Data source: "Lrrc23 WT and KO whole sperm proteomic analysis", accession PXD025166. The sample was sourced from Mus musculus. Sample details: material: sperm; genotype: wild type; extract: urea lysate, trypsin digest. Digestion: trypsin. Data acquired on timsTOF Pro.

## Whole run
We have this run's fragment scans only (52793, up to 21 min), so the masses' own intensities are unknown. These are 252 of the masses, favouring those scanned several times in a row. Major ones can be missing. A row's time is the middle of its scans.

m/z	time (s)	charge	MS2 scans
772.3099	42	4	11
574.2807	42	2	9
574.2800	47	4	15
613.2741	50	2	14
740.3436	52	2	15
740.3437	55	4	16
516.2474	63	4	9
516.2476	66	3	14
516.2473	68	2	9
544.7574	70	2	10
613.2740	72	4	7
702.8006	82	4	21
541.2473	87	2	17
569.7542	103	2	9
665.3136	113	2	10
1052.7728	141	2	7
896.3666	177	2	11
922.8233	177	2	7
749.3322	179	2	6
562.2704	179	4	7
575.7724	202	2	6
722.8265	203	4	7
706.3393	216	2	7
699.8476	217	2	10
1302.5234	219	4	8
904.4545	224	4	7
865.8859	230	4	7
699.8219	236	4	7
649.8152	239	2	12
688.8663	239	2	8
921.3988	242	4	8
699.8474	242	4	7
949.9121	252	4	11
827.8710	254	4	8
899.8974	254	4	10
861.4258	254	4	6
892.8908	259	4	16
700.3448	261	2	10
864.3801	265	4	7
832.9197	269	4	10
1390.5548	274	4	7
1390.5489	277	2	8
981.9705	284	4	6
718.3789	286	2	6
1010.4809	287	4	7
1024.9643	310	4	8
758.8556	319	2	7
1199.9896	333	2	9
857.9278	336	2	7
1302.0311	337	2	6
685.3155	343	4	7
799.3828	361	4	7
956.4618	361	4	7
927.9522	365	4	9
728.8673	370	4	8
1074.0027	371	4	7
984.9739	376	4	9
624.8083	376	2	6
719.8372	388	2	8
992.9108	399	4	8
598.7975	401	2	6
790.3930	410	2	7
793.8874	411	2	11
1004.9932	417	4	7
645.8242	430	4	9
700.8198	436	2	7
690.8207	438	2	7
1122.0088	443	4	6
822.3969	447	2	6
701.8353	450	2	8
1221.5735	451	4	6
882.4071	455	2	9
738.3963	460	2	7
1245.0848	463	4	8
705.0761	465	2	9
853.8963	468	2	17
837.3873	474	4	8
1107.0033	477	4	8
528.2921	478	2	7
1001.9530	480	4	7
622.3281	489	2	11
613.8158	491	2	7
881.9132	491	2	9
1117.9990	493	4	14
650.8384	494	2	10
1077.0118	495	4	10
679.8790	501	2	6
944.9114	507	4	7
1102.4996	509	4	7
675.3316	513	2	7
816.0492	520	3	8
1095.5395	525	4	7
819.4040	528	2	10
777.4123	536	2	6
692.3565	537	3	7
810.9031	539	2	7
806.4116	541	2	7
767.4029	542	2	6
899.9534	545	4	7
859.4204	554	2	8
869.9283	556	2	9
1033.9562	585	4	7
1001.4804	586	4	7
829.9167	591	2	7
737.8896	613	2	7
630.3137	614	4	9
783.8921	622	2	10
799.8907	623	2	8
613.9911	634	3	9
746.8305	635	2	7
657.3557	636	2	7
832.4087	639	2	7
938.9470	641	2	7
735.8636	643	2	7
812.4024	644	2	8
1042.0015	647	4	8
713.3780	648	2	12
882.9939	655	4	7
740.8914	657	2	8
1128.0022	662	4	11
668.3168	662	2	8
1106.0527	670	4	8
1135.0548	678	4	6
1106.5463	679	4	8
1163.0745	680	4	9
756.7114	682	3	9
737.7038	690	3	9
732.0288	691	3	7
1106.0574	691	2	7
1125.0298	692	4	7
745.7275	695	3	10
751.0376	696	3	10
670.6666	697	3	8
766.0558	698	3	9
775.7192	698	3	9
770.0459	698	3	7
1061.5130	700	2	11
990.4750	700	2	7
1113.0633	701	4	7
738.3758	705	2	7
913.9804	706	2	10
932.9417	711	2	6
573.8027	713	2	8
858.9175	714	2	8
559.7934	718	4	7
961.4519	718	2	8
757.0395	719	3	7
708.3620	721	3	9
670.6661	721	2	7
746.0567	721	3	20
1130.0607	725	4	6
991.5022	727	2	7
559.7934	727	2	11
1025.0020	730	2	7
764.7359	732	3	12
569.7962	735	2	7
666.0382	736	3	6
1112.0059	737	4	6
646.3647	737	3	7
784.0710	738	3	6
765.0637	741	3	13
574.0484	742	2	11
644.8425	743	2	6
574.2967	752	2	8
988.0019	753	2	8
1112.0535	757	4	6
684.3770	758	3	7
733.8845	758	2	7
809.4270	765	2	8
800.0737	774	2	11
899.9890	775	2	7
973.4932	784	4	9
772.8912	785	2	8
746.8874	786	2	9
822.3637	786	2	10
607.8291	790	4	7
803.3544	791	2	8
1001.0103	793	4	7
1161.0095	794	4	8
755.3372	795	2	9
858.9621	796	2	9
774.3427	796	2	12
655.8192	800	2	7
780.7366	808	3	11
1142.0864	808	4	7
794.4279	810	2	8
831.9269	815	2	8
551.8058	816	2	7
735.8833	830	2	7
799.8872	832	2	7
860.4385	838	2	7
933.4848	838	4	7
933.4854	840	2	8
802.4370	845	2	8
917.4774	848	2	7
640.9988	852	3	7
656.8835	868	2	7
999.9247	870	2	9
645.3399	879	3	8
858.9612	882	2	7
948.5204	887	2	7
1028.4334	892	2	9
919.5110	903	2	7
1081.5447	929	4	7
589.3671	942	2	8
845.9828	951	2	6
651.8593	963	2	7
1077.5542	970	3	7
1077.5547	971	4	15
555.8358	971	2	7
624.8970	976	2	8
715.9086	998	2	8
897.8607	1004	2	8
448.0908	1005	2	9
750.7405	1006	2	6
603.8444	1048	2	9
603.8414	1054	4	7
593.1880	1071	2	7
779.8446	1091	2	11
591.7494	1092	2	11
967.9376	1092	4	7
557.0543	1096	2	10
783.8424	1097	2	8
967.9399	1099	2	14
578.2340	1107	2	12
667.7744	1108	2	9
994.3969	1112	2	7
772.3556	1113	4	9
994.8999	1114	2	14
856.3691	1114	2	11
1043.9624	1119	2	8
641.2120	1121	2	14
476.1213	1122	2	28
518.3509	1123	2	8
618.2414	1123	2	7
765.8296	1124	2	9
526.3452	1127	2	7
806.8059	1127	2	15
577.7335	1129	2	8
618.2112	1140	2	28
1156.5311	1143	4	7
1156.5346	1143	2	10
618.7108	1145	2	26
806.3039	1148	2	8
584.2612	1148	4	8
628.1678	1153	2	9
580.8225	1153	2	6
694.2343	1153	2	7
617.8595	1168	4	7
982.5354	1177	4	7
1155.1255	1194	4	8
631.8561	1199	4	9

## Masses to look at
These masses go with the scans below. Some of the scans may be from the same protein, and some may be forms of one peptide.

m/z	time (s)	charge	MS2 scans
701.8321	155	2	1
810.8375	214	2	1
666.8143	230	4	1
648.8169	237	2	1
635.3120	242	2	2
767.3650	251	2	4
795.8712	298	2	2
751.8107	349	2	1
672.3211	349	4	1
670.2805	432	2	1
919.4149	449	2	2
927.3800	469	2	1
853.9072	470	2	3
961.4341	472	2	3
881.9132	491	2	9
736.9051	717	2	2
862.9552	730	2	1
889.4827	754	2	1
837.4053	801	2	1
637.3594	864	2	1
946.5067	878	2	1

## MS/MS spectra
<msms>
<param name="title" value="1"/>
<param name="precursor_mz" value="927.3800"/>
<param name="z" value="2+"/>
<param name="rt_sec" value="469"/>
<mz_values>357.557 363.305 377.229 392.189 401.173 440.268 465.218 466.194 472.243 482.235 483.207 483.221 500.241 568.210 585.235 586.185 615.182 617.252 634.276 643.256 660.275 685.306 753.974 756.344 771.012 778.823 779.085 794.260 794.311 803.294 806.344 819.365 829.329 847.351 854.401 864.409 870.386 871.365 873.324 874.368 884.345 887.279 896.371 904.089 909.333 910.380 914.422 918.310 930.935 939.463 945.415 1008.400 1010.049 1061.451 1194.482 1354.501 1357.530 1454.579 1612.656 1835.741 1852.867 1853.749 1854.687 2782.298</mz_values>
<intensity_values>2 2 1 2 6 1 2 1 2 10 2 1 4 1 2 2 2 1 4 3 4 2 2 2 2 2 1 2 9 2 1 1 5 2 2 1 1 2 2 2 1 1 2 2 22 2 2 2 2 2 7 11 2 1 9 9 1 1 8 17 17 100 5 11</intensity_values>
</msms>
Best match: [Carbamidomethyl]-GQGTVC[Carbamidomethyl]WVDC[Carbamidomethyl]GDAESR (tentative, 60%)
Peak labels: 401.173 (b4), 482.235 (b5-18), 483.221 (b5-17), 500.241 (b5), 617.252 (y6-17), 634.276 (y6), 643.256 (b6-17), 660.275 (b6), 794.311 (y7), 806.344 (y14^2), 829.329 (b7-17), 909.333 (y8), 945.415 (b8), 1008.400 (y9), 1194.482 (y10), 1354.501 (y11), 1853.749 (p)

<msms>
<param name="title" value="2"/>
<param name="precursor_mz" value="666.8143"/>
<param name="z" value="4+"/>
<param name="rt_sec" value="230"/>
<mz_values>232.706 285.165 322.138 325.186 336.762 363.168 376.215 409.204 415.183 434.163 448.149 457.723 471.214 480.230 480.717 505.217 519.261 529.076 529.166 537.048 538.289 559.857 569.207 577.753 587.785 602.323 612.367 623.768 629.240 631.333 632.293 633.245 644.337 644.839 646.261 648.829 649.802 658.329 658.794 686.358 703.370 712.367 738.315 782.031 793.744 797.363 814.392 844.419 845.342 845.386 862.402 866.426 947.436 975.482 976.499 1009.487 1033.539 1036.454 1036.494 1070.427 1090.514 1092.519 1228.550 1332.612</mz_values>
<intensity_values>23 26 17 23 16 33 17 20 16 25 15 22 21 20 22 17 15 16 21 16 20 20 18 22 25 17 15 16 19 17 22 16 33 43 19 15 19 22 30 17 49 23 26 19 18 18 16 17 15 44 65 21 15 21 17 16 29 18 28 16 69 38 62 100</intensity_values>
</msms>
Best match: IAC[Carbamidomethyl]AAVDC[Carbamidomethyl]VKDKN[Deamidated]QDLC[Carbamidomethyl]QQEAVK (tentative, 45%); alternatively IAC[Carbamidomethyl]AAVDC[Carbamidomethyl]VKDKNQ[Deamidated]DLC[Carbamidomethyl]QQEAVK (doubtful, 10%)
Peak labels (top candidate): 658.794 (y11-17^2), 845.386 (b15^2), 862.402 (y7), 975.482 (y8), 1090.514 (y9)

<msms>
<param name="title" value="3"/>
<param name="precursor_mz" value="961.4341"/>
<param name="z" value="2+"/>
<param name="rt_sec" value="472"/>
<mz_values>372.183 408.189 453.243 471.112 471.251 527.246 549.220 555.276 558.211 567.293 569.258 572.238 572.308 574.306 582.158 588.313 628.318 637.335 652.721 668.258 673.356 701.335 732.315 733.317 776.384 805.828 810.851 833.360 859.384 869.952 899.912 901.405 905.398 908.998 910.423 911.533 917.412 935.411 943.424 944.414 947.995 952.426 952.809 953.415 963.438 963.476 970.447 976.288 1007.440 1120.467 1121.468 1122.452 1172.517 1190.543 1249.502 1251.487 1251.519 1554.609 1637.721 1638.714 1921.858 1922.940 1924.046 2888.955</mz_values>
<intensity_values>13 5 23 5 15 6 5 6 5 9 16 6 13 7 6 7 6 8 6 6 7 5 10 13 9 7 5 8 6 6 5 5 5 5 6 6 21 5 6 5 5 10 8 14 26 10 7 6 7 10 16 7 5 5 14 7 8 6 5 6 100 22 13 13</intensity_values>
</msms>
Best match: [Carbamidomethyl]-LNSVTTEDTATYYC[Carbamidomethyl]AR (leaning, 75%)
Peak labels: 372.183 (b3), 453.243 (b4-18), 471.251 (b4), 555.276 (b5-17), 569.258 (y4), 572.308 (b5), 673.356 (b6), 732.315 (y5), 810.851 (y14-17^2), 833.360 (y6), 917.412 (b8), 952.426 (p-18^2), 1120.467 (y9), 1190.543 (b11), 1249.502 (y10), 1637.721 (y14), 1638.714 (y14 M+1), 1921.858 (p)

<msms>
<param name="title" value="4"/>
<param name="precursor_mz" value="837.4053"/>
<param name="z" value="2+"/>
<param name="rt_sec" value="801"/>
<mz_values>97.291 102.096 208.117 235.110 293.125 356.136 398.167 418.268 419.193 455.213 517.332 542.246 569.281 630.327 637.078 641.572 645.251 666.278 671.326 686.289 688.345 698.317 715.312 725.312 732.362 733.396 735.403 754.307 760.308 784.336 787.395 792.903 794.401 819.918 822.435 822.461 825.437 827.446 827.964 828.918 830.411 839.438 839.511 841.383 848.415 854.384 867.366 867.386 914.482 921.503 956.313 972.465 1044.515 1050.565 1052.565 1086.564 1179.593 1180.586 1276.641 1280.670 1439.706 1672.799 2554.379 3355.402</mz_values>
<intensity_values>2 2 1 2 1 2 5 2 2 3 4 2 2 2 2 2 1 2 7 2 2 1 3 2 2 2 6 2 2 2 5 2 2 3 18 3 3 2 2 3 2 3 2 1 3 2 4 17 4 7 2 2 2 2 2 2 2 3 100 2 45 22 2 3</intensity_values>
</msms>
Best match: no confident match

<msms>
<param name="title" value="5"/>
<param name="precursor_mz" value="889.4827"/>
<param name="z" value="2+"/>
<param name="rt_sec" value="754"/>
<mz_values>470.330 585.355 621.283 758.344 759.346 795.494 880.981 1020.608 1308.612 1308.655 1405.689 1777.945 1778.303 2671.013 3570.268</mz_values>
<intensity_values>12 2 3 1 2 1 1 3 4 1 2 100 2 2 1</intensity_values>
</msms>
Best match: [Carbamidomethyl]-FTISDHPQPIDPLLK (doubtful, 35%)
Peak labels: 470.330 (y4), 585.355 (y5), 621.283 (b5), 758.344 (b6), 795.494 (y7), 1020.608 (y9), 1308.612 (b11), 1777.945 (p)

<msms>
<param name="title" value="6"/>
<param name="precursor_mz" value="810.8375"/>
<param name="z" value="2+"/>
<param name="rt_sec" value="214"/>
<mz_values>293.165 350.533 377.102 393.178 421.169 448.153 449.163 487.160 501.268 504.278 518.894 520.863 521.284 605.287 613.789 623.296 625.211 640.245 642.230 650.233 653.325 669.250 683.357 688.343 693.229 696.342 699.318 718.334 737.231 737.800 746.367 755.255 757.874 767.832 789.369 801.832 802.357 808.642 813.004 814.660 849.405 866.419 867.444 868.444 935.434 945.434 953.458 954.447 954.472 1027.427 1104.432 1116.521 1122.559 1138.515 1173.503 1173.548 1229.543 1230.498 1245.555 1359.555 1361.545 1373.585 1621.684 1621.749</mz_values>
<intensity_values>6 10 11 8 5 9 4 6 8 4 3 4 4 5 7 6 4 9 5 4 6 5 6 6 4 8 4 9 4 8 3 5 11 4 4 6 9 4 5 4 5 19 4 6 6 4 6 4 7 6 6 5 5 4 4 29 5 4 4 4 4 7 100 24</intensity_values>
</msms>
Best match: SC[Carbamidomethyl]EAGYSPSYKEDK (fairly confident, 90%)
Peak labels: 421.169 (int(EAGY)), 448.153 (b4), 487.160 (b5-18), 501.268 (y4-18), 613.789 (y11-18^2), 650.233 (b6-18), 737.800 (b13^2), 755.255 (b7), 801.832 (p-18^2), 849.405 (y7-17), 866.419 (y7), 935.434 (y8-18), 953.458 (y8), 1116.521 (y9), 1173.548 (y10), 1230.498 (b11), 1359.555 (b12)

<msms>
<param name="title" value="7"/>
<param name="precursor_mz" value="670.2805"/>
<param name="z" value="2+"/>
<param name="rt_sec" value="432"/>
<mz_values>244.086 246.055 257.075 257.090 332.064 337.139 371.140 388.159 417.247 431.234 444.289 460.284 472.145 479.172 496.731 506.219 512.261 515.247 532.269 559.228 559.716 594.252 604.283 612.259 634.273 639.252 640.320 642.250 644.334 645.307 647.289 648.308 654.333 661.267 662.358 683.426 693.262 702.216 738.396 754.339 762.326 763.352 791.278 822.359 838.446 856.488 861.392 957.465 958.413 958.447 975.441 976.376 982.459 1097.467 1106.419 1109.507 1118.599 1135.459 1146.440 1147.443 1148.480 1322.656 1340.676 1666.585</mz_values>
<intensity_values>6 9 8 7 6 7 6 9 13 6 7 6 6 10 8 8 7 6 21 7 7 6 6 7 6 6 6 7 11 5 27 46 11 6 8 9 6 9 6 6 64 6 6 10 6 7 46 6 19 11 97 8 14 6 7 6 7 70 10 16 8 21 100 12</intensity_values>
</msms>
Best match: [Carbamidomethyl]-FC[Carbamidomethyl]NVDDDELR (fairly confident, 85%)
Peak labels: 337.139 (a2), 417.247 (y3), 479.172 (b3), 515.247 (y4-17), 532.269 (y4), 559.228 (y9-18^2), 559.716 (y9-17^2), 647.289 (y5), 661.267 (p-18^2), 693.262 (b5), 762.326 (y6), 791.278 (b6-17), 861.392 (y7), 958.413 (y8-17), 975.441 (y8), 1135.459 (y9), 1147.443 (b9-18)

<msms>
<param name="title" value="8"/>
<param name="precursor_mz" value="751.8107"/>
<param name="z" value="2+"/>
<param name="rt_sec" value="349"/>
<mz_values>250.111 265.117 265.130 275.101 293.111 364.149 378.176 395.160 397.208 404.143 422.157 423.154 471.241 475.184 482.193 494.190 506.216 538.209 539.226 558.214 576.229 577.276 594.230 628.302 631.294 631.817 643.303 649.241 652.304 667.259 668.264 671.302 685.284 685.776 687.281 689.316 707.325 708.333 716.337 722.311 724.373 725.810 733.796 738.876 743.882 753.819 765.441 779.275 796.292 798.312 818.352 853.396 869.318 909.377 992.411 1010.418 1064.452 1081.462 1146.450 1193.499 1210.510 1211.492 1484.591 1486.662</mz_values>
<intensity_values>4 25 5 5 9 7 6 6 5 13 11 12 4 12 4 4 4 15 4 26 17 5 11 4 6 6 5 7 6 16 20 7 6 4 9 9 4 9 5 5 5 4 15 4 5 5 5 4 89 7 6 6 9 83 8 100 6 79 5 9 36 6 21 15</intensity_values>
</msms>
Best match: EYEATLEEC[Carbamidomethyl]C[Carbamidomethyl]AK (confident, 99%)
Peak labels: 265.117 (a2), 275.101 (b2-18), 293.111 (b2), 364.149 (int(YEA)), 378.176 (y3), 404.143 (b3-18), 422.157 (b3), 475.184 (b4-18), 538.209 (y4), 576.229 (b5-18), 594.230 (b5), 649.241 (y5-18), 667.259 (y5), 687.281 (y11^2), 689.316 (b6-18), 707.325 (b6), 779.275 (y6-17), 796.292 (y6), 818.352 (b7-18), 909.377 (y7), 992.411 (y8-18), 1010.418 (y8), 1064.452 (y9-17), 1081.462 (y9), 1193.499 (y10-17), 1210.510 (y10)

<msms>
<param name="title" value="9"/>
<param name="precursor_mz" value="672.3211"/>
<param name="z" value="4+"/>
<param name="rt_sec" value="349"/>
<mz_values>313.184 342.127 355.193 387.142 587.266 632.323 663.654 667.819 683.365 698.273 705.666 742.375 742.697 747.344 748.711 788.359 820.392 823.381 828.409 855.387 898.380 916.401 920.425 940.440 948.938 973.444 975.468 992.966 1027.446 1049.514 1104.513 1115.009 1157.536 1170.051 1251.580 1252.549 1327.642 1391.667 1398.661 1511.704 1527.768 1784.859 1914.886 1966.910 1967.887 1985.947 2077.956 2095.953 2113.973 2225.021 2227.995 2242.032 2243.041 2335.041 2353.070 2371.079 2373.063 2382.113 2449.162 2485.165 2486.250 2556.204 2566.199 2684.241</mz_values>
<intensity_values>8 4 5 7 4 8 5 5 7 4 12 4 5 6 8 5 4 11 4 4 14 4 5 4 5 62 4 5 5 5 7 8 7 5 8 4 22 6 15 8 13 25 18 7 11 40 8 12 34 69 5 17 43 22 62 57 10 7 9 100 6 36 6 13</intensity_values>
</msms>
Best match: unknown

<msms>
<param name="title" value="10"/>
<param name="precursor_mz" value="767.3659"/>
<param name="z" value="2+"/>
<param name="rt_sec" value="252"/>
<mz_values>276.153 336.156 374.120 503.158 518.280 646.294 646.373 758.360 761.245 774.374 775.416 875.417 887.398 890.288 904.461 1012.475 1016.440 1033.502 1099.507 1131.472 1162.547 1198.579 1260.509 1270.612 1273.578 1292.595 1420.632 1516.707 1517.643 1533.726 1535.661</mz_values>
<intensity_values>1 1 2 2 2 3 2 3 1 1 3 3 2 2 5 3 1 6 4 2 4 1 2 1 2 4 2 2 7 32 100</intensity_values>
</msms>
Best match: TYAVSHTQEDLNR (fairly confident, 90%)
Peak labels: 336.156 (b3), 758.360 (p-18^2), 774.374 (y6), 875.417 (y7), 1012.475 (y8), 1099.507 (y9), 1198.579 (y10), 1533.726 (p)
Probably co-isolated: DEEEEEEKLEEK (2+), giving 276.153 (y2), 374.120 (b3), 503.158 (b4), 518.280 (y4), 646.373 (y5), 761.245 (b6), 775.416 (y6), 890.288 (b7), 904.461 (y7), 1033.502 (y8), 1131.472 (b9), 1162.547 (y9), 1260.509 (b10), 1420.632 (y11)

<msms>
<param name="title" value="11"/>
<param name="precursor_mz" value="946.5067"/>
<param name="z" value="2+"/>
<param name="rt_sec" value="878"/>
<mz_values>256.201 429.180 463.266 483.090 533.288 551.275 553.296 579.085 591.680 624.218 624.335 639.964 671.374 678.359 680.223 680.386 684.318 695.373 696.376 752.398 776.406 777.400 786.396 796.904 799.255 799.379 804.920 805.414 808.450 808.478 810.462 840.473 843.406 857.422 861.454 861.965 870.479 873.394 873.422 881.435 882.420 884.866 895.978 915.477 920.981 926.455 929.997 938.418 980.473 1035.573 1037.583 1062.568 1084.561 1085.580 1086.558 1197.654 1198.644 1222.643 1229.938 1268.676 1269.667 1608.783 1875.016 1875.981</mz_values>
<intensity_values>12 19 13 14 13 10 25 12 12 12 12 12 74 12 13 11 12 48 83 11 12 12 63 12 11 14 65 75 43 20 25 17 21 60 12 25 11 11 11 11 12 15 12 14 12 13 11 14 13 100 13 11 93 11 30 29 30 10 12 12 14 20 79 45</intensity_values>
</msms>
Best match: [Carbamidomethyl]-LLGPDAAINLADPDGALAK (fairly confident, 90%)
Peak labels: 256.201 (a2), 553.296 (b5), 624.335 (b6), 671.374 (y7), 695.373 (b7), 776.406 (y16^2), 786.396 (y8), 804.920 (y17^2), 808.450 (b8), 857.422 (y9), 861.454 (y18^2), 1035.573 (b10), 1084.561 (y11), 1197.654 (y12), 1268.676 (y13)

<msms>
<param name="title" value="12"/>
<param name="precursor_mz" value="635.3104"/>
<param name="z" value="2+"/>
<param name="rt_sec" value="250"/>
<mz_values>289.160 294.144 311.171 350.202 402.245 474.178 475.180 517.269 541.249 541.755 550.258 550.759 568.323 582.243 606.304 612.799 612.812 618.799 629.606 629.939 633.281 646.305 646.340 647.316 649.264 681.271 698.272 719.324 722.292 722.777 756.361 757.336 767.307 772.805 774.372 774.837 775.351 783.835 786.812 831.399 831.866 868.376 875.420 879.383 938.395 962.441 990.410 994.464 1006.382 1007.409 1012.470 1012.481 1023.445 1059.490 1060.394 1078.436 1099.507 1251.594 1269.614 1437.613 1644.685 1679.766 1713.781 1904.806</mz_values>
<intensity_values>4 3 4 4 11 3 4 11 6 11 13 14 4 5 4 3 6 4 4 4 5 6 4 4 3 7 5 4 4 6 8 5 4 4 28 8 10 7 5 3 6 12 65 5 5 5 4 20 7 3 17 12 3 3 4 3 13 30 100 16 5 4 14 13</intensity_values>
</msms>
Compared with scan 10, this peptide measures about 264.11 Da lighter. Shared peaks include that scan's y6, y7, y8 and y9.
Best match: AVSHTQEDLNR (confident, 99%)
Peak labels: 289.160 (y2), 402.245 (y3), 474.178 (int(TQED)), 517.269 (y4), 541.249 (y9-18^2), 550.258 (y9^2), 550.759 (y9^2 M+1), 606.304 (b6-18), 756.361 (y6-18), 757.336 (y6-17), 774.372 (y6), 868.376 (b8), 875.420 (y7), 994.464 (y8-18), 1012.481 (y8), 1099.507 (y9), 1269.614 (p)

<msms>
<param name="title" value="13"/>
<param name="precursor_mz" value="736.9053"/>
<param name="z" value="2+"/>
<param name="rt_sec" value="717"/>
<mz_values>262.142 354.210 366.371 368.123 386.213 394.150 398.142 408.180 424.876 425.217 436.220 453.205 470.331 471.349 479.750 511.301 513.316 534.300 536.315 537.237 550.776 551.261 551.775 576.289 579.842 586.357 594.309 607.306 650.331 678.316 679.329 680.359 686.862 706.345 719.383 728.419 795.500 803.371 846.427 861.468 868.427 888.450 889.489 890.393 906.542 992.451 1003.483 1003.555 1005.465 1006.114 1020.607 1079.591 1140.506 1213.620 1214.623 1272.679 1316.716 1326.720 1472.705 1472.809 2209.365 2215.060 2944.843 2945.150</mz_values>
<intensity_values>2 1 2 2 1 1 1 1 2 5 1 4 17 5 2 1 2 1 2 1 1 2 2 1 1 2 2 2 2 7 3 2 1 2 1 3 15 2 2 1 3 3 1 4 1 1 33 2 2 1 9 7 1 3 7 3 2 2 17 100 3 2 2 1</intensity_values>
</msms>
Best match: ISDHPQPIDPLLK (confident, 99%)
Peak labels: 436.220 (b8-17^2), 453.205 (b4), 470.331 (y4), 550.776 (b10^2), 607.306 (b11^2), 678.316 (b6), 680.359 (y12^2), 795.500 (y7), 888.450 (b8), 906.542 (y8-17), 1003.483 (b9), 1020.607 (y9), 1213.620 (b11), 1272.679 (y11), 1326.720 (b12), 1472.809 (p)

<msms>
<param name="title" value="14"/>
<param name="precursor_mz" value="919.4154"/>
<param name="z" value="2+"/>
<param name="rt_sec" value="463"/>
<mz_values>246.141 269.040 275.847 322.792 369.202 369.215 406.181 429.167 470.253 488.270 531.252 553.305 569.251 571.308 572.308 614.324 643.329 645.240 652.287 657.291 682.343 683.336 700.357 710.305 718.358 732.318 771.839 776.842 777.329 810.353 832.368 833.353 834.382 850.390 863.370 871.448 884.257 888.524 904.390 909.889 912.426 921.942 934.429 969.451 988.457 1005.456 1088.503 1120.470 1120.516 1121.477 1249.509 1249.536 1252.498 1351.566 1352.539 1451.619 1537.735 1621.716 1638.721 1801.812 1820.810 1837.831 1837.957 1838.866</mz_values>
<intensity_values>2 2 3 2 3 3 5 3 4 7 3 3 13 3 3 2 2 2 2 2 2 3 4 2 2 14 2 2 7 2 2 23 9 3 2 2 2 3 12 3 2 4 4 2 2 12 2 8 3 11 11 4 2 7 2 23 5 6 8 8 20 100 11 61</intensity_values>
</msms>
Best match: LSSVTTEDTATYYC[Carbamidomethyl]AR (confident, 99%)
Peak labels: 369.215 (b4-18), 406.181 (y3), 470.253 (b5-18), 488.270 (b5), 569.251 (y4), 571.308 (b6-18), 700.357 (b7-18), 718.358 (b7), 732.318 (y5), 810.353 (y14-18^2), 833.353 (y6), 904.390 (y7), 934.429 (b9), 1005.456 (b10), 1088.503 (b11-18), 1120.470 (y9), 1121.477 (y9 M+1), 1249.509 (y10), 1451.619 (y12)

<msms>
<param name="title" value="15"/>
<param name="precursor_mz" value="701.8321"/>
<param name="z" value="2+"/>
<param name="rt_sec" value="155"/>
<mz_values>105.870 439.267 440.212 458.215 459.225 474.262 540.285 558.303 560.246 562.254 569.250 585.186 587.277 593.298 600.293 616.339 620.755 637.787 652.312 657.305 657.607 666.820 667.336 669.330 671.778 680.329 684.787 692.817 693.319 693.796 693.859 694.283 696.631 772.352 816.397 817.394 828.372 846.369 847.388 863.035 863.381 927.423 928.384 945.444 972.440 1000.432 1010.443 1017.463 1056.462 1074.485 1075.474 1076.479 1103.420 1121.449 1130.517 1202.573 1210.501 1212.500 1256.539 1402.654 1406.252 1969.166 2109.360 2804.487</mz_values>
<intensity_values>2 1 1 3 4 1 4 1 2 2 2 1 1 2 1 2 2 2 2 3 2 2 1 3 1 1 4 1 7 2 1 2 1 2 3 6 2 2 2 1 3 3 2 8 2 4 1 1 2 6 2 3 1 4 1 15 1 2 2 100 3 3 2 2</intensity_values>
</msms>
Best match: AEKEEFEHQQK (confident, 99%)
Peak labels: 440.212 (b4-18), 458.215 (b4), 540.285 (y4), 569.250 (b5-18), 587.277 (b5), 652.312 (y5-17), 657.305 (y10-18^2), 669.330 (y5), 692.817 (p-18^2), 693.319 (p-17^2), 816.397 (y6), 863.381 (b7), 927.423 (y7-18), 945.444 (y7), 972.440 (a8), 1000.432 (b8), 1056.462 (y8-18), 1074.485 (y8), 1202.573 (y9), 1256.539 (b10), 1402.654 (p)

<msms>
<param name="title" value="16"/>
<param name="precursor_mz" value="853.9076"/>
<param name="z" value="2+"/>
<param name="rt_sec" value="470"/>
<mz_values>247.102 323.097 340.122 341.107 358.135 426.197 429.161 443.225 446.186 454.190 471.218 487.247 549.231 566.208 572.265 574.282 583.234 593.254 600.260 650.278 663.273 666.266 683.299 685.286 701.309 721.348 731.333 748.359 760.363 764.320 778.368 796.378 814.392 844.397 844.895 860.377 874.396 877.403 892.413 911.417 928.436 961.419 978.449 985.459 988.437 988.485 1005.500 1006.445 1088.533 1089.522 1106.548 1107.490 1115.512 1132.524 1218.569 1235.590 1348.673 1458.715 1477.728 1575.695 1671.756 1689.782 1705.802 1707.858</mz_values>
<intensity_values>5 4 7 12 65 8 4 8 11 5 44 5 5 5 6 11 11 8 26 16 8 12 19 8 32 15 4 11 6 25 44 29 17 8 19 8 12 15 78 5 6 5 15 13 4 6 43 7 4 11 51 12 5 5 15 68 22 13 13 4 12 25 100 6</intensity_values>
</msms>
Best match: QVENETRDKSENEK at M+1 (doubtful, 30%)
Peak labels: 443.225 (a4), 454.190 (b4-17), 471.218 (b4), 572.265 (a5), 583.234 (b5-17), 600.260 (b5), 683.299 (b6-18), 701.309 (b6), 731.333 (y12-17^2), 844.397 (p-18^2), 844.895 (p-17^2), 988.485 (y8-17), 1005.500 (y8), 1088.533 (y9-18), 1089.522 (y9-17), 1106.548 (y9), 1218.569 (y10-17), 1235.590 (y10), 1705.802 (p)

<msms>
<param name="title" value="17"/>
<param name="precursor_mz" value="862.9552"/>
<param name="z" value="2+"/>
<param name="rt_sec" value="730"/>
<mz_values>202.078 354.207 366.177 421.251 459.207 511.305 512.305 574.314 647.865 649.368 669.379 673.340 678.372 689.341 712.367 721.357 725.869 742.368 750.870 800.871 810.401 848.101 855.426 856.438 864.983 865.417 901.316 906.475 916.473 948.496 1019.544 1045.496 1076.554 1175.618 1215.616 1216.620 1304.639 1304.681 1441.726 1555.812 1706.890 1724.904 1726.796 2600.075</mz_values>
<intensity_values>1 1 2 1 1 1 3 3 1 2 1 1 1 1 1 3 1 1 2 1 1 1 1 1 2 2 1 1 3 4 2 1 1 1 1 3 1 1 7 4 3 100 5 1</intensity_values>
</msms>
Best match: [Carbamidomethyl]-LLHEVQELTTEVEK (doubtful, 30%)
Peak labels: 421.251 (b3), 649.368 (b5), 689.341 (y6-17), 712.367 (y12-18^2), 721.357 (y12^2), 906.475 (b7), 948.496 (y8), 1019.544 (b8), 1076.554 (y9), 1175.618 (y10), 1304.639 (y11), 1441.726 (y12), 1724.904 (p)

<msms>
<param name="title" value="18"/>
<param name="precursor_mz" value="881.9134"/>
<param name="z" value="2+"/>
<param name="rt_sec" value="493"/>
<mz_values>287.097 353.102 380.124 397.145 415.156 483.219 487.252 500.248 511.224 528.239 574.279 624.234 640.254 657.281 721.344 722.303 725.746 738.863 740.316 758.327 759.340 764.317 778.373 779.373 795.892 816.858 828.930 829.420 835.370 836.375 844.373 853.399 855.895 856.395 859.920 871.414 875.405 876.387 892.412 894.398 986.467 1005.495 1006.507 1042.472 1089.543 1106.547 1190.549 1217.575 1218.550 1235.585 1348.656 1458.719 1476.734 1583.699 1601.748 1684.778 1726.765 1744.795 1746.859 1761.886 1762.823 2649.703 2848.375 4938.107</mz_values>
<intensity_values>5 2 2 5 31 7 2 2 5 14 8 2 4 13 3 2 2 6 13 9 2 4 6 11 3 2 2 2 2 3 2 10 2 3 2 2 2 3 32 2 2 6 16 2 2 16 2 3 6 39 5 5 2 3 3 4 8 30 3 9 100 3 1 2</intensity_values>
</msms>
Best match: [Carbamidomethyl]-QVENETRDKSENEK (tentative, 40%)
Peak labels: 500.248 (a4), 528.239 (b4), 640.254 (b5-17), 657.281 (b5), 740.316 (b6-18), 758.327 (b6), 1005.495 (y8), 1106.547 (y9), 1217.575 (y10-18), 1218.550 (y10-17), 1235.585 (y10), 1762.823 (p)

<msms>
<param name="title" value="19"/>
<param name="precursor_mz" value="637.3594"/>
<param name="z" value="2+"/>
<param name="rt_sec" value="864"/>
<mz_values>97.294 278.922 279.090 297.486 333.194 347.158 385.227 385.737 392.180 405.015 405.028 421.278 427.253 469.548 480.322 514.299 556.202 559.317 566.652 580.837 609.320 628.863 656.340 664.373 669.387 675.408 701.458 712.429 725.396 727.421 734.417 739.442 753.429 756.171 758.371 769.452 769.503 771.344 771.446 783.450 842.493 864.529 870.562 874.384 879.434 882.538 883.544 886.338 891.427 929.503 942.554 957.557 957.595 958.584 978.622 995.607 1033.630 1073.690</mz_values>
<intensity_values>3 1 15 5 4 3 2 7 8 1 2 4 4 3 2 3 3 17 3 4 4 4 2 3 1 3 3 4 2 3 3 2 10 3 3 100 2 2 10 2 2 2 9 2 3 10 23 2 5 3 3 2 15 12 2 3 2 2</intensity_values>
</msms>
Best match: YDILPLSPLSR (fairly confident, 90%)
Peak labels: 385.227 (y7^2), 392.180 (b3), 559.317 (y5), 769.452 (y7), 864.529 (y8-18), 882.538 (y8), 995.607 (y9)

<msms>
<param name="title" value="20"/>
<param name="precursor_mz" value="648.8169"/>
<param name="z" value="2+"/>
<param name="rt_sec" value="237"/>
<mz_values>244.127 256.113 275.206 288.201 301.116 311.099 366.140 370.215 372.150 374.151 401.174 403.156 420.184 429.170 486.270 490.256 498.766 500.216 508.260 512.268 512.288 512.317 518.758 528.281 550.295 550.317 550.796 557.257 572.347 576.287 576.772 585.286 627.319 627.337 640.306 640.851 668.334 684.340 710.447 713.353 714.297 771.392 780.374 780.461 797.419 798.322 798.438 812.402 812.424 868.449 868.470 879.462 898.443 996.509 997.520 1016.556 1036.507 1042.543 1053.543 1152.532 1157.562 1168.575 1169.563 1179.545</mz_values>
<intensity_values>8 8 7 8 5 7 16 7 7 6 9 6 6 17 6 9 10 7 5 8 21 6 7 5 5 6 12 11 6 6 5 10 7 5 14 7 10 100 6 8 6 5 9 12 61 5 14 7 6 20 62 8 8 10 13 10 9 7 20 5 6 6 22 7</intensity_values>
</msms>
Best match: [Carbamidomethyl]-ADGQALGDSHLR (fairly confident, 85%)
Peak labels: 288.201 (y2), 301.116 (b3), 372.150 (int(DGQA)), 401.174 (a4), 429.170 (b4), 490.256 (y9-17^2), 498.766 (y9^2), 500.216 (b5), 512.288 (y4), 518.758 (y10-17^2), 627.319 (y5), 640.306 (p-17^2), 684.340 (y6), 797.419 (y7), 868.470 (y8), 996.509 (y9), 997.520 (y9 M+1), 1036.507 (y10-17), 1053.543 (y10), 1168.575 (y11)

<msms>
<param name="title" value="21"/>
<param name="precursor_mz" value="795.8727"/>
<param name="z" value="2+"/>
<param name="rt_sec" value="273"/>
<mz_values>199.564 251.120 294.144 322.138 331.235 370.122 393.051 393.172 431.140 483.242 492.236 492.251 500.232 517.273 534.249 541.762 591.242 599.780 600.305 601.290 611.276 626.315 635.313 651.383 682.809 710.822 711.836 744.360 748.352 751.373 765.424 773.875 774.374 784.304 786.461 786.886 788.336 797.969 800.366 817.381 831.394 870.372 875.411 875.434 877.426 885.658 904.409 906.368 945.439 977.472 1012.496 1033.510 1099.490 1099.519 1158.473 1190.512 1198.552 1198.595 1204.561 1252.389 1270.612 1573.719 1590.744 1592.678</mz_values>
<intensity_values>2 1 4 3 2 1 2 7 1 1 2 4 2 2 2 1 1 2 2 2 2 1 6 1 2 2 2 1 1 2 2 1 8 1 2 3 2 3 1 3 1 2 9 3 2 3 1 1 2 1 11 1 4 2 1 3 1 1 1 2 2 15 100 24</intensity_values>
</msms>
Against scan 10, this peptide measures about 57.01 Da heavier. The peaks in common include that scan's y6, y7, y8, y9 and y10. Shifted by that mass: scan 10's b3 to 393.172.
Best match: [Carbamidomethyl]-TYAVSHTQEDLNR (leaning, 65%)
Peak labels: 294.144 (a2), 322.138 (b2), 393.172 (b3), 492.251 (b4), 517.273 (y4), 626.315 (y11-18^2), 635.313 (y11^2), 774.374 (y6), 786.886 (p-18^2), 817.381 (b7), 875.411 (y7), 945.439 (b8), 1012.496 (y8), 1099.519 (y9), 1198.595 (y10), 1590.744 (p)

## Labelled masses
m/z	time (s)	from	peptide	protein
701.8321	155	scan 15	AEKEEFEHQQK	Hspa8
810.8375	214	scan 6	SC[Carbamidomethyl]EAGYSPSYKEDK	Ctsb
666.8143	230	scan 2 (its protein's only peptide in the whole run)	IAC[Carbamidomethyl]AAVDC[Carbamidomethyl]VKDKN[Deamidated]QDLC[Carbamidomethyl]QQEAVK (only a guess)	Pdia5, if the peptide is right (rests on one peptide)
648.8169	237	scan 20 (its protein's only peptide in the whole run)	[Carbamidomethyl]-ADGQALGDSHLR	Raver1 (rests on one peptide)
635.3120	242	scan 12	AVSHTQEDLNR	Ugt1a7
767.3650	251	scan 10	TYAVSHTQEDLNR	Ugt1a7
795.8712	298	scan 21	[Carbamidomethyl]-TYAVSHTQEDLNR (uncertain)	Ugt1a7, if the peptide is right
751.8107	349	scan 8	EYEATLEEC[Carbamidomethyl]C[Carbamidomethyl]AK	ALB of Bos taurus, a contaminant
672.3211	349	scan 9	unknown	-
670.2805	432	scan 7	[Carbamidomethyl]-FC[Carbamidomethyl]NVDDDELR	Cand1
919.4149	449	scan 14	LSSVTTEDTATYYC[Carbamidomethyl]AR	a variant or close relative of Ighv3-6
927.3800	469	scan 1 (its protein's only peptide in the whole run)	[Carbamidomethyl]-GQGTVC[Carbamidomethyl]WVDC[Carbamidomethyl]GDAESR (uncertain)	Pdia5, if the peptide is right (rests on one peptide)
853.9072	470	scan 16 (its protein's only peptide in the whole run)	QVENETRDKSENEK at M+1 (only a guess)	Luzp1, if the peptide is right (rests on one peptide)
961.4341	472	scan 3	[Carbamidomethyl]-LNSVTTEDTATYYC[Carbamidomethyl]AR (uncertain)	Ighv3-6 (or a close relative), if the peptide is right
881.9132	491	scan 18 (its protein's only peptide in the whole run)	[Carbamidomethyl]-QVENETRDKSENEK (only a guess)	Luzp1, if the peptide is right (rests on one peptide)
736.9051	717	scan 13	ISDHPQPIDPLLK	Cand1
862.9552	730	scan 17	[Carbamidomethyl]-LLHEVQELTTEVEK (only a guess)	Dctn2, if the peptide is right
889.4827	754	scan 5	[Carbamidomethyl]-FTISDHPQPIDPLLK (only a guess)	Cand1, if the peptide is right
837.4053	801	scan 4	unknown	-
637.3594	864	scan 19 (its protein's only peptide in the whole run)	YDILPLSPLSR	Ctdnep1 (rests on one peptide)
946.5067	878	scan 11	[Carbamidomethyl]-LLGPDAAINLADPDGALAK	Dctn2

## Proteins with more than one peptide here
- Scans 7 and 13: 2 peptides of Cullin-associated NEDD8-dissociated protein 1 (Cand1, Q6ZQ38). These scans cover residues 263-272 and 993-1005 of its 1230 residues. Scan 5 may belong here too.
- Scans 10 and 12: 2 peptides of UDP-glucuronosyltransferase 1A7 (Ugt1a7, Q6ZQM8). These scans cover residues 76-88 of its 531 residues. Scan 21 may belong here too.